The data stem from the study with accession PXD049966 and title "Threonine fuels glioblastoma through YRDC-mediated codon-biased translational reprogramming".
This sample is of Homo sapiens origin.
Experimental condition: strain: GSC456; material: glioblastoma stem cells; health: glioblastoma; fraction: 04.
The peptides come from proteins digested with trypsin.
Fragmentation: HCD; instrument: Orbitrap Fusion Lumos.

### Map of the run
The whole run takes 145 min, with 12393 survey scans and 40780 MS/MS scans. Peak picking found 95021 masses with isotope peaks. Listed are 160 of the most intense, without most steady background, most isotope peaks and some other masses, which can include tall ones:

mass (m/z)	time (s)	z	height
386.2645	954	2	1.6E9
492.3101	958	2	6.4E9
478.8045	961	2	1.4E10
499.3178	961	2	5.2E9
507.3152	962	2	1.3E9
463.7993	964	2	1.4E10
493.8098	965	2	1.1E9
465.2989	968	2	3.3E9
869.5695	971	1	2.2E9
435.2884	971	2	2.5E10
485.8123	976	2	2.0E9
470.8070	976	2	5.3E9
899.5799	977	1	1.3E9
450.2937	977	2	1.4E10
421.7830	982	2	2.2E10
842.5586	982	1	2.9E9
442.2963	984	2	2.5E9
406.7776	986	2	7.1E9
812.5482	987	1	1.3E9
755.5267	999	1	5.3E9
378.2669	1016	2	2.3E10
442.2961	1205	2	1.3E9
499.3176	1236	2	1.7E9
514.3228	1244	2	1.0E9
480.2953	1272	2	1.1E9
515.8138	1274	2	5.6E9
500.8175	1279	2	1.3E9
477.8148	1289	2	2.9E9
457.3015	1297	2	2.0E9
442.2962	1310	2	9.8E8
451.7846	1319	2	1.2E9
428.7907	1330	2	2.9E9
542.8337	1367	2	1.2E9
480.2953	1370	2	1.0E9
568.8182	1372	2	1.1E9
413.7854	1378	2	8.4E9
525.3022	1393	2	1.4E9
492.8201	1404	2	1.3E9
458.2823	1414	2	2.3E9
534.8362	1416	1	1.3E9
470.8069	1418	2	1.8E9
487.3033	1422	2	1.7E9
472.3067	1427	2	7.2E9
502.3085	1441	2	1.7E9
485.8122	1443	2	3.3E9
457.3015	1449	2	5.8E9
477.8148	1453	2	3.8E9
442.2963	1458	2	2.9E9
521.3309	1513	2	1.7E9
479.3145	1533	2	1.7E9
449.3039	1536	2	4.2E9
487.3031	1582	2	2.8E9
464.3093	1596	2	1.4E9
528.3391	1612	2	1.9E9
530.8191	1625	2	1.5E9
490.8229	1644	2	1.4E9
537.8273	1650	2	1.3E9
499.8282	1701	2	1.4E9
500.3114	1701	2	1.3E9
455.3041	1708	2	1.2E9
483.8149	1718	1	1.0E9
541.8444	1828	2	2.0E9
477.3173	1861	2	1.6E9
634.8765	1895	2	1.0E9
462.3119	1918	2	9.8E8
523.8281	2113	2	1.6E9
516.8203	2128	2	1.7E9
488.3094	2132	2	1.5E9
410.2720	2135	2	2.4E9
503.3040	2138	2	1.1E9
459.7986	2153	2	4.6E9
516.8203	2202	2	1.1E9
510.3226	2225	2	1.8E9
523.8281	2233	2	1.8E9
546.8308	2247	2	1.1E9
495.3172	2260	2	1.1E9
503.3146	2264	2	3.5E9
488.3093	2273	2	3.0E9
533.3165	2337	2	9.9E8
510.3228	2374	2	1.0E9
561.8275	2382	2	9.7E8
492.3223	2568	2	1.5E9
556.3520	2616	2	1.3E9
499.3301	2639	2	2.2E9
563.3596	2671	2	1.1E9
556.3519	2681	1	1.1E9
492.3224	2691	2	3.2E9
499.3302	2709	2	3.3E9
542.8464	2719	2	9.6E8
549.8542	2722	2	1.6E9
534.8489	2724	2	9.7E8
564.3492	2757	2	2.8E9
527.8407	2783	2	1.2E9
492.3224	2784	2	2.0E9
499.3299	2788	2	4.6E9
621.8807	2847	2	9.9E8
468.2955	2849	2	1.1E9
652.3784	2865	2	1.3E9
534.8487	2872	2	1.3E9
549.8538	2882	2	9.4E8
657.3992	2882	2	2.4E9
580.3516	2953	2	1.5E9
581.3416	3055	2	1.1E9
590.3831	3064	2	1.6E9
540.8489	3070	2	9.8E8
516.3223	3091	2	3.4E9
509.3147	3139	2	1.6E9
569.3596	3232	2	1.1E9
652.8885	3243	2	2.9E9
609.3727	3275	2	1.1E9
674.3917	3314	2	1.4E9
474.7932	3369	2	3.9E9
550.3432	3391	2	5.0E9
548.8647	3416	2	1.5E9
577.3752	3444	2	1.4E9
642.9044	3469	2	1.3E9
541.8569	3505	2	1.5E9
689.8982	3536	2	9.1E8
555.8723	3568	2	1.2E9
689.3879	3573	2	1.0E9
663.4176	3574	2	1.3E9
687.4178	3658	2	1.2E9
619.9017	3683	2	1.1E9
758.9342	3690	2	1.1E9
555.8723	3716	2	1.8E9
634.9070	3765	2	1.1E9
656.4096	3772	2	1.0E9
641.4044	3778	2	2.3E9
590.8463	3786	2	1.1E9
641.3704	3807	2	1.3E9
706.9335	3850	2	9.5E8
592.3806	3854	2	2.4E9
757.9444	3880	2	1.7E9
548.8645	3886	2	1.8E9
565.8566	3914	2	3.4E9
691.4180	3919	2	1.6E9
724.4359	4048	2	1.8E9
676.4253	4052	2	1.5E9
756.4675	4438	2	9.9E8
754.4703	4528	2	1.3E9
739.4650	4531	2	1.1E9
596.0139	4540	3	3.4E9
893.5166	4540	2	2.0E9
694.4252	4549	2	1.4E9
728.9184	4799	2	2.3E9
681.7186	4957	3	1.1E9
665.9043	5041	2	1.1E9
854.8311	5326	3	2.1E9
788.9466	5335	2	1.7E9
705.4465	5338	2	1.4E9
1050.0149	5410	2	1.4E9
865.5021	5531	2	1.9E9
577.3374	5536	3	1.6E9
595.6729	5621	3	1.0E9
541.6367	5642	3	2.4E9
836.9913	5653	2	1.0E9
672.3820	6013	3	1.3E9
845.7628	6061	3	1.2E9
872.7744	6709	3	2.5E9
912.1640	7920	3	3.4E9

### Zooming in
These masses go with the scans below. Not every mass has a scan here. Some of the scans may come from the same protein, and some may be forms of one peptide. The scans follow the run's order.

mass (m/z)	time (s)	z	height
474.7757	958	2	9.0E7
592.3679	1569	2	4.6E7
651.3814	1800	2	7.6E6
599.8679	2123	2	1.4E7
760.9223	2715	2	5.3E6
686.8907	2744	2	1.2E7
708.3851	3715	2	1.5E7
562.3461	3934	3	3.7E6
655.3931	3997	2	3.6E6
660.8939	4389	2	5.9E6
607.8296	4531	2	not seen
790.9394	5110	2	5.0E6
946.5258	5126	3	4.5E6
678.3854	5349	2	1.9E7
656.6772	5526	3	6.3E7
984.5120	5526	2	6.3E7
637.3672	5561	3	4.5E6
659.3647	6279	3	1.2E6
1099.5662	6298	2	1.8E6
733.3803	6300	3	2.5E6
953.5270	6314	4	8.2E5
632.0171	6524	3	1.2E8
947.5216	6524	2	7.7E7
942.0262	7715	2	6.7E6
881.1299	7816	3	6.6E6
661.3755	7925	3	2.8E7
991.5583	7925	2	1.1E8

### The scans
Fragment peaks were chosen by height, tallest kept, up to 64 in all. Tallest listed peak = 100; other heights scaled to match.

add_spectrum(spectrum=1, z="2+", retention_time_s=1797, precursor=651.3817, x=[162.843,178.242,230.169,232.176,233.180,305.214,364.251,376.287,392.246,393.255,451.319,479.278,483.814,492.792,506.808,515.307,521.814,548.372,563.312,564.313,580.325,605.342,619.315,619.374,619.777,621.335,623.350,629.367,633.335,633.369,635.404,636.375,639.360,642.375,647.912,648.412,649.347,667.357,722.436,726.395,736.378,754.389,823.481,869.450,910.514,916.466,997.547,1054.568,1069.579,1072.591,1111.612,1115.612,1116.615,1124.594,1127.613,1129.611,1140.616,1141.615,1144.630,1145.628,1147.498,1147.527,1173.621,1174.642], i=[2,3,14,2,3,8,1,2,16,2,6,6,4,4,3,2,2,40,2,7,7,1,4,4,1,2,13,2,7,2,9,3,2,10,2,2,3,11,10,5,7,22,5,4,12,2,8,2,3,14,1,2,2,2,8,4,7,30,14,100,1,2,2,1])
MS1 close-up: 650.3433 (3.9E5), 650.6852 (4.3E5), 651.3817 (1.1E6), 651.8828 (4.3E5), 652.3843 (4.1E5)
Identified fragments: 548.372 [y2] | 754.389 [b5] | 392.246 [b1] | 910.514 [y6] | 667.357 [b4] | 722.436 [y4] | 642.375 [prec-H2O^2] | 635.404 [y3] | 305.214 [cleaved tag] | 580.325 [b3] | 736.378 [b5-H2O] | 451.319 [y1] | 479.278 [b2] | 823.481 [y5] | 726.395 [a5] | 649.347 [b4-H2O] | 639.360 [a4] | 364.251 [a1]
Peptide call: (tmtpro)-SSTSSPK(tmtpro), probability 99%

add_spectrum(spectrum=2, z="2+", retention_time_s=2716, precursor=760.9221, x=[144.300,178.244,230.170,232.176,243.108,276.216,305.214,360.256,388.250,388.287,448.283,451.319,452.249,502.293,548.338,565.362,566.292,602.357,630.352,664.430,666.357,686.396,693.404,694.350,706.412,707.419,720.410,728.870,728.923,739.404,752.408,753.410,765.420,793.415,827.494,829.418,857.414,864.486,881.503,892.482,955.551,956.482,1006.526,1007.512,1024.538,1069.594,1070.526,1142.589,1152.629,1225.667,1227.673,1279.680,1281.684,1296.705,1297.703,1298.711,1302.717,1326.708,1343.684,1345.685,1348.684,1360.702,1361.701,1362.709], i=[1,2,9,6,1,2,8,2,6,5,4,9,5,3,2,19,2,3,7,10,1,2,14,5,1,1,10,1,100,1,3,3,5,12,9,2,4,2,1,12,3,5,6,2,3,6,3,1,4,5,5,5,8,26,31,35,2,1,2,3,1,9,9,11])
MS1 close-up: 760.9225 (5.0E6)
Identified fragments: 728.923 [prec-CH4SO^2] | 565.362 [y2] | 793.415 [b4-CH4SO] | 892.482 [b5-CH4SO] | 664.430 [y3] | 827.494 [y4] | 451.319 [y1] | 305.214 [cleaved tag] | 630.352 [b3-CH4SO] | 1069.594 [y6] | 1006.526 [b6-CH4SO] | 694.350 [b3] | 452.249 [b1] | 956.482 [b5] | 857.414 [b4] | 502.293 [b2-CH4SO] | 752.408 [prec-NH3^2] | 955.551 [y5] | 1070.526 [b6] | 829.418 [a4] | 566.292 [b2] | 548.338 [y2-NH3] | 666.357 [a3]
Peptide call: (tmtpro)-M(ox)NQYVNK(tmtpro), probability 99%

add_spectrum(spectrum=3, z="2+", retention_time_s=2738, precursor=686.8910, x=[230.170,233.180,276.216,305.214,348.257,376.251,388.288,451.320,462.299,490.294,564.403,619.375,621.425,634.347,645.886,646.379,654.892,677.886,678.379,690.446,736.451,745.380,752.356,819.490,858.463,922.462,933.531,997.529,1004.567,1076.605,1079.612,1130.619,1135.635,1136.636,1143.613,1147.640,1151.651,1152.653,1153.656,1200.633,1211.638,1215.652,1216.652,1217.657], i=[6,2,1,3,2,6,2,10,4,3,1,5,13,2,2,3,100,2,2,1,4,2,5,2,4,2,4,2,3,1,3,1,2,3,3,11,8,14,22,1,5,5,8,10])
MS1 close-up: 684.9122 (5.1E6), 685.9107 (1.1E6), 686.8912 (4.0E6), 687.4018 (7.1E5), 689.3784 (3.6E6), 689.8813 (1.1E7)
Identified fragments: 654.892 [prec-CH4SO^2] | 621.425 [y3] | 451.320 [y1] | 376.251 [b1] | 752.356 [b4] | 933.531 [y6-CH4SO] | 462.299 [a2] | 736.451 [y4] | 858.463 [b6-CH4SO] | 305.214 [cleaved tag] | 490.294 [b2] | 922.462 [b6] | 678.379 [prec-NH3^2] | 348.257 [a1] | 997.529 [y6] | 677.886 [prec-H2O^2] | 745.380 [b5-CH4SO] | 819.490 [y5-CH4SO] | 564.403 [y2]
Peptide call: (tmtpro)-ANM(ox)DGLK(tmtpro), probability 99%

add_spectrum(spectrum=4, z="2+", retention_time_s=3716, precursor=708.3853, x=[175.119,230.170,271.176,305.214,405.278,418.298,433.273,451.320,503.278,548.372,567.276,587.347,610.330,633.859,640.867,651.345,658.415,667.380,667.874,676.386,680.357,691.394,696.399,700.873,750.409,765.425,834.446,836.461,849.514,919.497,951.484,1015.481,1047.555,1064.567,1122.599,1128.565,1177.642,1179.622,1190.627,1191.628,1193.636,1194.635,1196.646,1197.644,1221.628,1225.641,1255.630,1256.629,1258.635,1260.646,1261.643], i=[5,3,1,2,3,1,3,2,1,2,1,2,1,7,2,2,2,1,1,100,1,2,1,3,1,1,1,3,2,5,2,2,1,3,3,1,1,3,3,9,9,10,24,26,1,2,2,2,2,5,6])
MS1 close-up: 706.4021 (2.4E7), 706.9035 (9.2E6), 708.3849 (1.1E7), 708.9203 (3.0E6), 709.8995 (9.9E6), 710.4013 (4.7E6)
Identified fragments: 676.386 [prec-CH4SO^2] | 175.119 [y1] | 919.497 [y8-CH4SO] | 433.273 [b1] | 1064.567 [b7-CH4SO] | 405.278 [a1] | 836.461 [y7] | 951.484 [b6-CH4SO] | 1015.481 [b6] | 305.214 [cleaved tag] | 587.347 [b3-CH4SO] | 651.345 [b3] | 750.409 [b4-CH4SO] | 765.425 [y6] | 271.176 [y2-NH3] | 1128.565 [b7]
Peptide call: (tmtpro)-QM(ox)AYSNLLR, probability 90%

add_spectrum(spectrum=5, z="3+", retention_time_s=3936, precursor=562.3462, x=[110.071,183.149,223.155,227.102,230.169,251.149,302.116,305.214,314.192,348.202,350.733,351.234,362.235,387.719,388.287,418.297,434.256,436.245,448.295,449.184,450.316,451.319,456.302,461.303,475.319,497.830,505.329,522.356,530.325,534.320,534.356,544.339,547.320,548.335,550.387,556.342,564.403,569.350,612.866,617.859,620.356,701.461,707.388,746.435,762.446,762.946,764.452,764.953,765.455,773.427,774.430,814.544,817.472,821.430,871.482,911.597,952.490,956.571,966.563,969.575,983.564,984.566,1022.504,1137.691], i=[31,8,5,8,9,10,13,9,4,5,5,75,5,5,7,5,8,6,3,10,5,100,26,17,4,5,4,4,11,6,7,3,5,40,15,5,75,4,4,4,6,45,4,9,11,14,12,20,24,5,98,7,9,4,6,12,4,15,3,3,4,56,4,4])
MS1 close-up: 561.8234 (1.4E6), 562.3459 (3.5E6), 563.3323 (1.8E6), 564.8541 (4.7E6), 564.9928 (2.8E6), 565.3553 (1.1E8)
Identified fragments: 451.319 [y1] | 774.430 [b5] | 564.403 [y2] | 351.234 [y3^2] | 984.566 [b7] | 701.461 [y3] | 548.335 [b3] | 110.071 [immonium H] | 456.302 [y5^2] | 461.303 [b2] | 956.571 [a7] | 911.597 [y5] | 530.325 [b3-H2O] | 251.149 [internal IH] | 746.435 [a5] | 305.214 [cleaved tag] | 227.102 [internal PE] | 814.544 [y4] | 871.482 [b6] | 348.202 [internal PIH] | 223.155 [internal IH-CO] | 362.235 [b1] | 556.342 [prec-H2O^3] | 1137.691 [y7] | 569.350 [y7^2] | 612.866 [y8^2] | 617.859 [b9^2] | 966.563 [b7-H2O]
Peptide call: (tmtpro)-GVSPEPIHLK(tmtpro), probability 99%

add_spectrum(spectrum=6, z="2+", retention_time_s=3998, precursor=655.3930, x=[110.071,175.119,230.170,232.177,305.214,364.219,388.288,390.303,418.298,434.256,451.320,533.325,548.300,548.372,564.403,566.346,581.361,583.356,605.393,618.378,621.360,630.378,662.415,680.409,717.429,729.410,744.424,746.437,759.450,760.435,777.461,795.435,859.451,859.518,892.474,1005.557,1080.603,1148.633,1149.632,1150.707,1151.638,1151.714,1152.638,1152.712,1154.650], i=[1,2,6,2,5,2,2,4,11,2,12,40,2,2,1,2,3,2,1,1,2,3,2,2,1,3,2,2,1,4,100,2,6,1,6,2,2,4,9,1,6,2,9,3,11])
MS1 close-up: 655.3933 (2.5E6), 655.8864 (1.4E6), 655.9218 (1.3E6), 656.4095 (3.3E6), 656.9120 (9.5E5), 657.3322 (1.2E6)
Identified fragments: 777.461 [y7] | 533.325 [b2] | 418.298 [b1] | 305.214 [cleaved tag] | 390.303 [a1] | 760.435 [y7-NH3] | 630.378 [b3] | 583.356 [y5] | 175.119 [y1] | 680.409 [y6] | 759.450 [y7-H2O]
Peptide call: (tmtpro)-LDPPPPITR, probability 98%

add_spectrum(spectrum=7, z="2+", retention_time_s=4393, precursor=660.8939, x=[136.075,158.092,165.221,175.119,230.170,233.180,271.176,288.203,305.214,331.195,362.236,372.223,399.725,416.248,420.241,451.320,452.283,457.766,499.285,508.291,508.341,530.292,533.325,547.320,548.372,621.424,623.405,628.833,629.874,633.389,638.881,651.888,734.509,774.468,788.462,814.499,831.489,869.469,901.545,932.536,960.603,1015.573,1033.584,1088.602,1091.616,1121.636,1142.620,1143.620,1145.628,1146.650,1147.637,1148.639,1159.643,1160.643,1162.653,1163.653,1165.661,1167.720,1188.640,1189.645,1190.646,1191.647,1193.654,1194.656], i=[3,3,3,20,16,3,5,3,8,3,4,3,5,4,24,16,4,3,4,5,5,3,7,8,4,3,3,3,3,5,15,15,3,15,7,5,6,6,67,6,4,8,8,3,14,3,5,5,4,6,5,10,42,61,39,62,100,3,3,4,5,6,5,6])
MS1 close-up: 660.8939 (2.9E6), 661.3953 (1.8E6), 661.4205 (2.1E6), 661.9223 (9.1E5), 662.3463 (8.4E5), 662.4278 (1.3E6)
Identified fragments: 901.545 [y8] | 420.241 [b1] | 175.119 [y1] | 774.468 [b4] | 651.888 [prec-H2O^2] | 305.214 [cleaved tag] | 1015.573 [b7-H2O] | 1033.584 [b7] | 547.320 [y5] | 533.325 [b2] | 788.462 [y7] | 831.489 [b5] | 932.536 [b6] | 633.389 [a3] | 271.176 [y2-NH3] | 158.092 [y1-NH3] | 530.292 [y5-NH3] | 372.223 [y3-NH3] | 288.203 [y2]
Peptide call: (tmtpro)-DLQIGTTLR, probability 99%

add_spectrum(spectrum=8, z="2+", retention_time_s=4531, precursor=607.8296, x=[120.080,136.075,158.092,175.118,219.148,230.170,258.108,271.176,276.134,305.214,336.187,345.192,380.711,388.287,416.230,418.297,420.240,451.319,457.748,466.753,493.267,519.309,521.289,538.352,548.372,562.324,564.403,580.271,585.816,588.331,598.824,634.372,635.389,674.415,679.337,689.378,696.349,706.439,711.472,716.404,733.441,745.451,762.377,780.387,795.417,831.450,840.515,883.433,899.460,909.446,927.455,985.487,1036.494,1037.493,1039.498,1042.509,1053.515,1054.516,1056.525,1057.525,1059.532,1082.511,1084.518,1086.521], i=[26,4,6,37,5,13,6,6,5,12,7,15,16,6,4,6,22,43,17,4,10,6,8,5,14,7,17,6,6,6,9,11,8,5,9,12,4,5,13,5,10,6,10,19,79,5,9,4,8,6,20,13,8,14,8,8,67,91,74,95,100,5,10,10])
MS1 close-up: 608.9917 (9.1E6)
Identified fragments: 795.417 [y6] | 175.118 [y1] | 120.080 [immonium F] | 420.240 [b1] | 927.455 [b5] | 780.387 [b4] | 305.214 [cleaved tag] | 762.377 [b4-H2O] | 679.337 [b3] | 598.824 [prec-H2O^2] | 899.460 [a5] | 909.446 [b5-H2O] | 271.176 [y2-NH3] | 158.092 [y1-NH3] | 519.309 [b2] | 696.349 [y5]
Peptide call: (tmtpro)-DVC(cam)TFLR, probability 99%

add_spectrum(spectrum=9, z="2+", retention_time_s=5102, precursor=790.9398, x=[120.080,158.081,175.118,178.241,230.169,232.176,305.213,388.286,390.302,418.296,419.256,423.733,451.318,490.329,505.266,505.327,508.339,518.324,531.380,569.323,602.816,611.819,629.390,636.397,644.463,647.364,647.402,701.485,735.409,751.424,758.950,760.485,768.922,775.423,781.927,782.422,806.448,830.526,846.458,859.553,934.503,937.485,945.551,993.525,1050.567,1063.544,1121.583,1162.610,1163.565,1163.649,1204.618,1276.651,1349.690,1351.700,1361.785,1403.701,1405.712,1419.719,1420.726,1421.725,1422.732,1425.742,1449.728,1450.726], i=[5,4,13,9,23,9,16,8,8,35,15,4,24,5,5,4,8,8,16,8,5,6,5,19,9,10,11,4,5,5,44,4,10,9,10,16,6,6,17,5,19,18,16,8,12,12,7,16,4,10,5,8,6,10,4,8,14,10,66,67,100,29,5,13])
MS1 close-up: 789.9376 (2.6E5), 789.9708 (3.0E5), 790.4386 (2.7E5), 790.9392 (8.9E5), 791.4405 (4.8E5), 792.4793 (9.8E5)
Identified fragments: 934.503 [y8] | 846.458 [b5] | 305.213 [cleaved tag] | 1162.610 [y10] | 782.422 [prec-NH3^2] | 419.256 [b1] | 175.118 [y1] | 1063.544 [y9] | 781.927 [prec-H2O^2] | 647.364 [b3] | 775.423 [b4] | 518.324 [b2] | 993.525 [b6] | 1121.583 [b7] | 806.448 [y7] | 490.329 [a2] | 735.409 [y6] | 1204.618 [b8-H2O] | 120.080 [immonium F]
Peptide call: (tmtpro)-NVEQAFQTIAR, probability 99%

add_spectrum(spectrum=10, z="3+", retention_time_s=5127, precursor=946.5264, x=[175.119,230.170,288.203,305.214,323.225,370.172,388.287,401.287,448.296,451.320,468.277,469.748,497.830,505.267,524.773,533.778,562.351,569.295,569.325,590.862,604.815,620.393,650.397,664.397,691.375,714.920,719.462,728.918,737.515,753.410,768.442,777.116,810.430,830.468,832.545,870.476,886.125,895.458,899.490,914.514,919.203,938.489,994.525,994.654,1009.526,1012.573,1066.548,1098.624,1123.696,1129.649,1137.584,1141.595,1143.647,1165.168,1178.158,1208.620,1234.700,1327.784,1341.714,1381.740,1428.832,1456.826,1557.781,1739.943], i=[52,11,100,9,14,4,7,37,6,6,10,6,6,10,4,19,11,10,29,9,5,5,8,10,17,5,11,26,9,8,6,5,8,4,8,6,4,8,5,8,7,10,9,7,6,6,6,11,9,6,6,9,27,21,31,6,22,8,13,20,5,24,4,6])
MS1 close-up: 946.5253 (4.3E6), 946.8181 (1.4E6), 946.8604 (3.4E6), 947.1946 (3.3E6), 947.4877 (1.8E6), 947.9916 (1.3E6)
Identified fragments: 288.203 [y2] | 175.119 [y1] | 401.287 [y3] | 1143.647 [b13^2] | 728.918 [b8^2] | 1456.826 [b8] | 1381.740 [y9] | 691.375 [y9^2] | 562.351 [b5^2] | 1098.624 [y6] | 664.397 [b7^2] | 1123.696 [b5] | 737.515 [b1] | 305.214 [cleaved tag] | 590.862 [b6^2] | 1327.784 [b7] | 994.654 [b4] | 497.830 [b4^2] | 768.442 [b9-H2O^2] | 870.476 [b11^2] | 1739.943 [b11] | 448.296 [b3^2] | 1428.832 [a8] | 830.468 [internal PADNK(tmtpro)]
Peptide call: (tmtpro)-K(tmtpro)GTVEGFEPADNK(tmtpro)C(triox)LLR, probability 90%

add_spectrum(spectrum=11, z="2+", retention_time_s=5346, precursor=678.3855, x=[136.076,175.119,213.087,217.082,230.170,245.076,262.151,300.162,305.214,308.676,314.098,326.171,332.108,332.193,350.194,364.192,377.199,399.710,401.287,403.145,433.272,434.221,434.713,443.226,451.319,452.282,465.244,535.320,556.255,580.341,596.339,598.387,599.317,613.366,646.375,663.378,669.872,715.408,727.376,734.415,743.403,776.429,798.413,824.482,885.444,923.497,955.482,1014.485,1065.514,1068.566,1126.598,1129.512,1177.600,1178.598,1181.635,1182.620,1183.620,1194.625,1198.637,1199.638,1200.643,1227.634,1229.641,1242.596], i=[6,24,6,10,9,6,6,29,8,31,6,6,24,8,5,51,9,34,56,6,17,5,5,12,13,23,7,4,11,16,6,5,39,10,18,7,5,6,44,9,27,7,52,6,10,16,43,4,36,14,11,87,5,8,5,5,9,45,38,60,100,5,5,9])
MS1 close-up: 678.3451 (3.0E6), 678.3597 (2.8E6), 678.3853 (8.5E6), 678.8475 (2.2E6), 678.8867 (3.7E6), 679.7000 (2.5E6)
Identified fragments: 401.287 [y3] | 955.482 [b5] | 743.403 [b3] | 175.119 [y1] | 433.272 [b1] | 580.341 [b2] | 923.497 [y7] | 1068.566 [b6] | 613.366 [y5] | 305.214 [cleaved tag] | 776.429 [y6] | 326.171 [internal PDL] | 136.076 [immonium Y] | 596.339 [y5-NH3] | 715.408 [a3] | 669.872 [prec-NH3^2]
Peptide call: (tmtpro)-QFYPDLIR, probability 99%

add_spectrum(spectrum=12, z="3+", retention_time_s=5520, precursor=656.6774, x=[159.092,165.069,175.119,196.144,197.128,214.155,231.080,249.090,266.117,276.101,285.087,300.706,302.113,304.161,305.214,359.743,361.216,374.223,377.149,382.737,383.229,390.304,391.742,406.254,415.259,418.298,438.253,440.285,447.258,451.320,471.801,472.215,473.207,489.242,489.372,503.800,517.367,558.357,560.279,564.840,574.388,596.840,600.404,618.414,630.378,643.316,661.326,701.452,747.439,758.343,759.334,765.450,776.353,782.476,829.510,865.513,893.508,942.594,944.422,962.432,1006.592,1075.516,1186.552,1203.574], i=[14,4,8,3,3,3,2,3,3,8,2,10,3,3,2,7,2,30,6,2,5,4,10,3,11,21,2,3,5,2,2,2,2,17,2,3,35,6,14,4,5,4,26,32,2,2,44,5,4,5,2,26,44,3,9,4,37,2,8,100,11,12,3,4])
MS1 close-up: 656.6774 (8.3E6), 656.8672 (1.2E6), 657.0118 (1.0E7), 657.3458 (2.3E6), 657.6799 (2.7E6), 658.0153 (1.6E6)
Identified fragments: 962.432 [y8] | 776.353 [y7] | 661.326 [y6] | 893.508 [b5] | 517.367 [b2] | 618.414 [b3] | 600.404 [b3-H2O] | 765.450 [b4] | 418.298 [b1] | 489.242 [y4] | 159.092 [immonium W] | 560.279 [y5] | 1075.516 [y9] | 1006.592 [b6] | 829.510 [b5-CH4SO] | 944.422 [y8-H2O] | 175.119 [y1] | 276.101 [internal M(ox)Q] | 377.149 [internal TM(ox)Q] | 701.452 [b4-CH4SO] | 758.343 [y7-H2O] | 390.304 [a1] | 865.513 [a5] | 1203.574 [y10] | 747.439 [b4-H2O] | 249.090 [internal TM(ox)] | 304.161 [y2] | 302.113 [internal WD] | 1186.552 [y10-NH3] | 231.080 [internal TM(ox)-H2O] | 473.207 [y8-NH3^2] | 305.214 [cleaved tag] | 942.594 [b6-CH4SO] | 489.372 [a2] | 643.316 [y6-H2O] | 472.215 [y4-NH3] | 759.334 [y7-NH3]
Peptide call: (tmtpro)-LVTM(ox)QIWDTAGQER, probability 99%

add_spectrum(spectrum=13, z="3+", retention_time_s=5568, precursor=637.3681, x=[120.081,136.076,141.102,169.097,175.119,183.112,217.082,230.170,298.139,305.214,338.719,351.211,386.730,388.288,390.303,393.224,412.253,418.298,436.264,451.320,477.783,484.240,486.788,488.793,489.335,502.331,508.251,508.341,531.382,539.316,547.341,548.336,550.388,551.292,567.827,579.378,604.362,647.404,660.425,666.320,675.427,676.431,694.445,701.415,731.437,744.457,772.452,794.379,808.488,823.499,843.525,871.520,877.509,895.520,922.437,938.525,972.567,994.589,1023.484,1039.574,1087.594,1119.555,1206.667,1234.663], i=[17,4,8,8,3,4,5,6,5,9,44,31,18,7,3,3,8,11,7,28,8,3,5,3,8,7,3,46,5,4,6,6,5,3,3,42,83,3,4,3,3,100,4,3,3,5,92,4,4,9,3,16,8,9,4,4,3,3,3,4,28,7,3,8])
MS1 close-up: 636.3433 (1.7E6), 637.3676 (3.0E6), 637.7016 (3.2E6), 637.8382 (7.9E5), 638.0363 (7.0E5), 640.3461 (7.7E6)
Identified fragments: 676.431 [y4] | 772.452 [b5] | 604.362 [b3] | 508.341 [y2] | 338.719 [y4^2] | 579.378 [y3] | 451.320 [y1] | 1087.594 [b8] | 120.081 [immonium F] | 871.520 [b6] | 418.298 [b1] | 305.214 [cleaved tag] | 823.499 [y5] | 169.097 [internal PA] | 141.102 [internal PA-CO] | 1234.663 [b9] | 489.335 [b2] | 412.253 [y5^2] | 217.082 [internal TD] | 744.457 [a5] | 1039.574 [y7] | 938.525 [y6] | 701.415 [b4] | 484.240 [internal PAVTD] | 843.525 [a6] | 1206.667 [a9] | 390.303 [a1] | 972.567 [b7]
Peptide call: (tmtpro)-LADPAVTDFPAGK(tmtpro), probability 99%

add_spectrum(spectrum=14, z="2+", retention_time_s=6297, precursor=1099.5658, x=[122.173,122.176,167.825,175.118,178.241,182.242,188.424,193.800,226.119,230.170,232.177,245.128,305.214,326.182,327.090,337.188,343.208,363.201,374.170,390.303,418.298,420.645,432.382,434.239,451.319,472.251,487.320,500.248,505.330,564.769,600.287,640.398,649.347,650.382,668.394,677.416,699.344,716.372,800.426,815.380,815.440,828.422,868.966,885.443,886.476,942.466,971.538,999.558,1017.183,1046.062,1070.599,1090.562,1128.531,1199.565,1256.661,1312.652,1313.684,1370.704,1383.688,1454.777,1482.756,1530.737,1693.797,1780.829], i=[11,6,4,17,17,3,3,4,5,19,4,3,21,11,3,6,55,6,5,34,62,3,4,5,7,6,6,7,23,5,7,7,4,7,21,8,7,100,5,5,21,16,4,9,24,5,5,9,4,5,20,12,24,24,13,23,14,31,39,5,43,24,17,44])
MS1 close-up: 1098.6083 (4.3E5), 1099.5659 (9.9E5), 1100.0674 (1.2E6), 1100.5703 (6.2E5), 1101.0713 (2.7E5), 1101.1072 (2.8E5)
Identified fragments: 716.372 [y6] | 418.298 [b1] | 343.208 [y3] | 1780.829 [y17] | 1482.756 [b12] | 1383.688 [b11] | 390.303 [a1] | 1370.704 [y14] | 886.476 [y8] | 1128.531 [b8] | 1199.565 [b9] | 1530.737 [y15] | 505.330 [b2] | 1312.652 [b10] | 668.394 [b3] | 815.440 [y7] | 305.214 [cleaved tag] | 1070.599 [y10] | 1693.797 [y16] | 175.118 [y1] | 828.422 [b4] | 1313.684 [y13] | 1256.661 [y12] | 1090.562 [prec-H2O^2] | 326.182 [y3-NH3] | 885.443 [b5] | 999.558 [y9] | 650.382 [b3-H2O] | 640.398 [a3] | 699.344 [y6-NH3] | 472.251 [y4] | 487.320 [b2-H2O] | 374.170 [internal PFE] | 942.466 [b6] | 800.426 [a4] | 245.128 [internal PF]
Peptide call: (tmtpro)-LSYC(cam)GGGEALAVPFEPAR, probability 99%

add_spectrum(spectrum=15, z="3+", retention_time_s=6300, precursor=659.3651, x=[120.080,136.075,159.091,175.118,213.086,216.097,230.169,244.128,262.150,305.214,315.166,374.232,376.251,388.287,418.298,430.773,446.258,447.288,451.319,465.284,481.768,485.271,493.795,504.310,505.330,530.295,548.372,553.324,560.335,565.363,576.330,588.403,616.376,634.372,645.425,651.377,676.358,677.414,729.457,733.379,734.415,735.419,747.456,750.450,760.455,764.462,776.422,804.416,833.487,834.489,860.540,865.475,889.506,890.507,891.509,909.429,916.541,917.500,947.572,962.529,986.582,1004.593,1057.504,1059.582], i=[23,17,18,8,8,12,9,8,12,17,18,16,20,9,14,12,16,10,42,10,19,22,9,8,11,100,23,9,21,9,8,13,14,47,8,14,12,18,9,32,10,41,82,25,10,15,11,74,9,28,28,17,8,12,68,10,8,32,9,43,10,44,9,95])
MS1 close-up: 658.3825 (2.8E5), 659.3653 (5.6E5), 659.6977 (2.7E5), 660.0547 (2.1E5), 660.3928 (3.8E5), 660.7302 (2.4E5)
Identified fragments: 530.295 [y9^2] | 1059.582 [y9] | 804.416 [b6] | 962.529 [y8] | 917.500 [b7] | 733.379 [b5] | 750.450 [y6] | 376.251 [b1] | 481.768 [y8^2] | 865.475 [y7] | 305.214 [cleaved tag] | 136.075 [immonium Y] | 676.358 [b4] | 776.422 [a6] | 447.288 [b2] | 175.118 [y1] | 889.506 [a7]
Peptide call: (tmtpro)-AANN(deam)GALPPDLSYIVR, probability 85%; or (tmtpro)-AAN(deam)NGALPPDLSYIVR, probability 10%
Same sequence; the site is what is uncertain.

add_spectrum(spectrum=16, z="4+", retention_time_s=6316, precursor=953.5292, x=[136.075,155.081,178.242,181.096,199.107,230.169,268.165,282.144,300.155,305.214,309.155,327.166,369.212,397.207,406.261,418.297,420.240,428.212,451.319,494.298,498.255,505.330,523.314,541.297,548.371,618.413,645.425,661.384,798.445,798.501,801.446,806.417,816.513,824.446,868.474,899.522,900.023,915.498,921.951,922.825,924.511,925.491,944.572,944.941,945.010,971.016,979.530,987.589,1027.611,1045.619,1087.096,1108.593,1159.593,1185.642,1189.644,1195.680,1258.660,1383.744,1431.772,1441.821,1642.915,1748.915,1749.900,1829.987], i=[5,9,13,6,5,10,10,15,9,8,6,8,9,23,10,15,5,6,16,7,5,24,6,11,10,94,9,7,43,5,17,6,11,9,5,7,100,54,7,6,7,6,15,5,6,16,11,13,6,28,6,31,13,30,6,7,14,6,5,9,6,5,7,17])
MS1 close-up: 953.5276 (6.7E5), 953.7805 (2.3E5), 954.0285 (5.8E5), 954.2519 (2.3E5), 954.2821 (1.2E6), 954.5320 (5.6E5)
Identified fragments: 618.413 [b3] | 915.498 [y14^2] | 1185.642 [y19^2] | 1045.619 [b7] | 505.330 [b2] | 397.207 [internal PGLE] | 1829.987 [y14] | 451.319 [y1] | 971.016 [y15-NH3^2] | 944.572 [b6] | 282.144 [internal GLE-H2O] | 987.589 [y6] | 541.297 [internal PTTLQ] | 979.530 [y15^2] | 816.513 [b5] | 406.261 [b1] | 548.371 [y2] | 268.165 [internal PGL] | 300.155 [internal GLE] | 155.081 [internal PG] | 369.212 [internal TPGL] | 1441.821 [b11] | 645.425 [y3] | 327.166 [internal PTQ] | 305.214 [cleaved tag] | 494.298 [y6^2] | 181.096 [internal PT-H2O] | 428.212 [internal PTQT] | 922.825 [y23^3] | 1027.611 [b7-H2O] | 1383.744 [y23^2] | 309.155 [internal PTQ-H2O] | 1189.644 [y8] | 199.107 [internal PT] | 1431.772 [y10] | 798.501 [b5-H2O]
Peptide call: (tmtpro)-TVIPTQTPGLEPTTLQPTTVLESDGERPPK(tmtpro), probability 99%

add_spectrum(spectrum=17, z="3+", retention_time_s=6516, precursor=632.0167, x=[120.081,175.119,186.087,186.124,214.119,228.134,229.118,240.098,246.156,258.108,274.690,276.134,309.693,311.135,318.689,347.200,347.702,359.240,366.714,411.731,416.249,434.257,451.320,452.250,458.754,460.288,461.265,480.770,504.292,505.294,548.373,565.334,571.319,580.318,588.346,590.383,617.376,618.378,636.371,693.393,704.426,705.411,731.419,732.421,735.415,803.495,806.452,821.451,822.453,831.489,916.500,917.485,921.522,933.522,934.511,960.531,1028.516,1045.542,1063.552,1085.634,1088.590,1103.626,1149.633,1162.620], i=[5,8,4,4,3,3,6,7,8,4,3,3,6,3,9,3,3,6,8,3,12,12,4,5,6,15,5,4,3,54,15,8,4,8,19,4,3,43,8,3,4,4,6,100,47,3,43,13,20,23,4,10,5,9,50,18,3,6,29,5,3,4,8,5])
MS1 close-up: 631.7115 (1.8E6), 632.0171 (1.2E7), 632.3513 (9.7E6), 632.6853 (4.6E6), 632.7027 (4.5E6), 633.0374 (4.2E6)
Against scan 9, this peptide measures about 313.16 Da heavier. Recurring here: that scan's y1, y6, y7, y8, y9 and y10. Moved by the same mass: that scan's b1 to 732.421 (b4 here), b2 to 831.489 (b5 here), b3 to 960.531 (b6 here), b4 to 1088.590 (b7 here).
Identified fragments: 732.421 [b4] | 505.294 [b2] | 934.511 [y8] | 735.415 [y6] | 806.452 [y7] | 618.378 [b3] | 1063.552 [y9] | 831.489 [b5] | 588.346 [y5] | 960.531 [b6] | 460.288 [y4] | 434.257 [b1] | 917.485 [y8-NH3] | 175.119 [y1] | 246.156 [y2] | 240.098 [internal EQ-H2O] | 229.118 [internal VE] | 458.754 [y8-H2O^2] | 359.240 [y3] | 1045.542 [y9-H2O] | 120.081 [immonium F] | 1162.620 [y10] | 704.426 [a4] | 186.124 [internal NV-CO] | 571.319 [y5-NH3] | 590.383 [a3] | 258.108 [internal EQ] | 916.500 [y8-H2O] | 803.495 [a5] | 228.134 [internal IN] | 1088.590 [b7] | 214.119 [internal NV] | 276.134 [internal FQ]
Peptide call: (tmtpro)-EAINVEQAFQTIAR, probability 99%

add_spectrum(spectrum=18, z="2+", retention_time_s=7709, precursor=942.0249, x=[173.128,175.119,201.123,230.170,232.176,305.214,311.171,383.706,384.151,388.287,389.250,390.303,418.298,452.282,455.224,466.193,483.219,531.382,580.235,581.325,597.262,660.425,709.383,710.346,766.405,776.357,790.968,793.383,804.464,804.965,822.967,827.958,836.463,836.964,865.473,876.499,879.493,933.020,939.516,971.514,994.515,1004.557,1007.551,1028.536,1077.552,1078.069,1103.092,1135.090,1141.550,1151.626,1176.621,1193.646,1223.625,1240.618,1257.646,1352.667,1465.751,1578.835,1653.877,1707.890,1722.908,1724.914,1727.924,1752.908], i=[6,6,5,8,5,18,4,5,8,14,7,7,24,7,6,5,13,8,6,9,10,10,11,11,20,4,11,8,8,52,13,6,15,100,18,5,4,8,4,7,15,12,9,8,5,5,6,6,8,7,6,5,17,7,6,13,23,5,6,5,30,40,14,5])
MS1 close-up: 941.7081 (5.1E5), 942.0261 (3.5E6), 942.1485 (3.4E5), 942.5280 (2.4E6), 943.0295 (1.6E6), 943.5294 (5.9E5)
Identified fragments: 418.298 [b1] | 1465.751 [y12] | 305.214 [cleaved tag] | 1223.625 [y10] | 1352.667 [y11] | 1004.557 [b6] | 660.425 [b3] | 1007.551 [y8] | 933.020 [prec-H2O^2] | 531.382 [b2] | 390.303 [a1] | 389.250 [y3] | 1151.626 [b7] | 175.119 [y1] | 876.499 [b5] | 879.493 [y7]
Peptide call: (tmtpro)-LLESEQFLTELTR, probability 99%

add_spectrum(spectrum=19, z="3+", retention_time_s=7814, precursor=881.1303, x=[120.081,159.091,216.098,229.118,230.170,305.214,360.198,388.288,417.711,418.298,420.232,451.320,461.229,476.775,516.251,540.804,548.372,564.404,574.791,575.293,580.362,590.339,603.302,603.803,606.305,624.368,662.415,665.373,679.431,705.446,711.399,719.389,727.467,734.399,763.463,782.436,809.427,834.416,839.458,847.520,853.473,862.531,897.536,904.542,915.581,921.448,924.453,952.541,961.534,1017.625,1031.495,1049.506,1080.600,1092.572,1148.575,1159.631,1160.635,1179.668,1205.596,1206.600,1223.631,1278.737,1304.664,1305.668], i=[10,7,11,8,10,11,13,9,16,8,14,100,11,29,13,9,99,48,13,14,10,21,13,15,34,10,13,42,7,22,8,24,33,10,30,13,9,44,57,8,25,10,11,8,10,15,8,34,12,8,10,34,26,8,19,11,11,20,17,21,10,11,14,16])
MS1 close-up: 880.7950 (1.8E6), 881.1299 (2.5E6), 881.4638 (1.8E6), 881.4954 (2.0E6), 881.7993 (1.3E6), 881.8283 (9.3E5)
Identified fragments: 451.320 [y1] | 564.404 [y2] | 834.416 [b5] | 1049.506 [b7] | 606.305 [b3] | 727.467 [y3] | 719.389 [b4] | 1206.600 [y7-NH3] | 1148.575 [b8] | 1205.596 [b9] | 1305.668 [b10 M+1] | 603.803 [y7-NH3^2] | 921.448 [b6] | 1304.664 [b10] | 961.534 [y5] | 305.214 [cleaved tag] | 1159.631 [y7-CH4SO] | 1160.635 [y7-CH4SO M+1] | 897.536 [y5-CH4SO] | 1223.631 [y7] | 1031.495 [b7-H2O] | 120.081 [immonium F]
Peptide call: (tmtpro)-GEDLDSQVGVIDFSM(ox)YLK(tmtpro) isolated at M+1, probability 90%

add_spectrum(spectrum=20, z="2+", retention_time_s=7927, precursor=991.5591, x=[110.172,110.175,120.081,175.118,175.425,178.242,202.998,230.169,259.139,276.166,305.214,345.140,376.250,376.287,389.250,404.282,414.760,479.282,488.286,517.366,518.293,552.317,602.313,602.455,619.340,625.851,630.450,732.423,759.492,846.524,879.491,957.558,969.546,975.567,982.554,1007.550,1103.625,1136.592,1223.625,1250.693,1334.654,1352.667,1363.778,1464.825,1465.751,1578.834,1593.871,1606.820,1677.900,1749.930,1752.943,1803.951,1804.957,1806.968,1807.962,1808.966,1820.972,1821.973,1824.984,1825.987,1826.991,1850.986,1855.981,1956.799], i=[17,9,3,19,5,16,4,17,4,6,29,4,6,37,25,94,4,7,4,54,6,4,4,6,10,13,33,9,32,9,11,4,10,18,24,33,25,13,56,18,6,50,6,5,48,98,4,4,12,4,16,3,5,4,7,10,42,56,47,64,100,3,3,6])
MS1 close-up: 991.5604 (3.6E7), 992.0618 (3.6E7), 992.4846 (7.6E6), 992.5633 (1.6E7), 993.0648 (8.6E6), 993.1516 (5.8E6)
Compared with scan 18, this peptide measures about 99.07 Da heavier. The peaks in common include scan 18's y1, y3, y7, y8, y10, y11 and y12. Moved by the same mass: scan 18's b1 to 517.366 (b2 here), b2 to 630.450 (b3 here), b3 to 759.492 (b4 here), b5 to 975.567 (b6 here), b6 to 1103.625 (b7 here).
Identified fragments: 1578.834 [y13] | 404.282 [b1] | 1223.625 [y10] | 517.366 [b2] | 1352.667 [y11] | 1465.751 [y12] | 376.287 [a1] | 630.450 [b3] | 1007.550 [y8] | 759.492 [b4] | 305.214 [cleaved tag] | 1103.625 [b7] | 389.250 [y3] | 982.554 [prec-H2O^2] | 175.118 [y1] | 1250.693 [b8] | 975.567 [b6] | 1136.592 [y9] | 879.491 [y7] | 619.340 [y5] | 846.524 [b5] | 732.423 [y6] | 1363.778 [b9] | 1334.654 [y11-H2O] | 276.166 [y2] | 602.455 [a3] | 518.293 [y4] | 1464.825 [b10] | 259.139 [y2-NH3] | 345.140 [internal SEQ] | 602.313 [y5-NH3] | 1593.871 [b11] | 957.558 [b6-H2O] | 120.081 [immonium F]
Peptide call: (tmtpro)-VLLESEQFLTELTR, probability 99%

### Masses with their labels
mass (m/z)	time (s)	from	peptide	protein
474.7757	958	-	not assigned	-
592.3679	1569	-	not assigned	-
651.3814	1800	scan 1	(tmtpro)-SSTSSPK(tmtpro)	MARCKS (or a close relative)
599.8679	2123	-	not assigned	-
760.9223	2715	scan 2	(tmtpro)-M(ox)NQYVNK(tmtpro)	RAB7A
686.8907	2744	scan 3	(tmtpro)-ANM(ox)DGLK(tmtpro)	SRP14
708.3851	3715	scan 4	(tmtpro)-QM(ox)AYSNLLR	SRP14
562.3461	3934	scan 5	(tmtpro)-GVSPEPIHLK(tmtpro)	DNM1L
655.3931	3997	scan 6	(tmtpro)-LDPPPPITR	C1orf226
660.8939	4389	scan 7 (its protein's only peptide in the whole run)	(tmtpro)-DLQIGTTLR	USP8 (rests on one peptide)
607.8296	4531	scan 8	(tmtpro)-DVC(cam)TFLR	CYC1
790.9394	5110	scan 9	(tmtpro)-NVEQAFQTIAR	RAB7A
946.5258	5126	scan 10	(tmtpro)-K(tmtpro)GTVEGFEPADNK(tmtpro)C(triox)LLR	SRP14
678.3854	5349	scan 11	(tmtpro)-QFYPDLIR	SELENBP1
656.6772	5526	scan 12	(tmtpro)-LVTM(ox)QIWDTAGQER	RAB7A
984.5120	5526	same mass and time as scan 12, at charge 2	(tmtpro)-LVTM(ox)QIWDTAGQER	RAB7A
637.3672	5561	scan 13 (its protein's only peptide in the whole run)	(tmtpro)-LADPAVTDFPAGK(tmtpro)	ZNF346 (rests on one peptide)
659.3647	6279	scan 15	(tmtpro)-AANN(deam)GALPPDLSYIVR (site uncertain)	CYC1
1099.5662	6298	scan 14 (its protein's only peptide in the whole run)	(tmtpro)-LSYC(cam)GGGEALAVPFEPAR	C8orf82 (rests on one peptide)
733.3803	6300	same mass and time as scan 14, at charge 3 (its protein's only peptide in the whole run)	(tmtpro)-LSYC(cam)GGGEALAVPFEPAR	C8orf82 (rests on one peptide)
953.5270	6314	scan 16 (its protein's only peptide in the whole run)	(tmtpro)-TVIPTQTPGLEPTTLQPTTVLESDGERPPK(tmtpro)	WNK3 (rests on one peptide)
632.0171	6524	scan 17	(tmtpro)-EAINVEQAFQTIAR	RAB7A
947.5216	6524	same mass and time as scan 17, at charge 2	(tmtpro)-EAINVEQAFQTIAR	RAB7A
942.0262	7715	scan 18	(tmtpro)-LLESEQFLTELTR	SRP14
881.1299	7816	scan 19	(tmtpro)-GEDLDSQVGVIDFSM(ox)YLK(tmtpro) isolated at M+1	RUFY2 (or a close relative)
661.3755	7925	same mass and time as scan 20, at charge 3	(tmtpro)-VLLESEQFLTELTR	SRP14
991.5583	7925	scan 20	(tmtpro)-VLLESEQFLTELTR	SRP14

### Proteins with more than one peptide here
- Scans 2, 9, 12 and 17: 4 peptides of Ras-related protein Rab-7a (RAB7A, P51149). These scans cover residues 25-31, 56-69 and 158-171 of its 207 residues.
- Scans 3, 4, 10, 18 and 20: 5 peptides of Signal recognition particle 14 kDa protein (SRP14, P37108). These scans cover residues 2-15, 43-59 and 80-95 of its 136 residues.
- Scans 8 and 15: 2 peptides of Cytochrome c1, heme protein, mitochondrial (CYC1, P08574). These scans cover residues 187-202 and 269-275 of its 325 residues.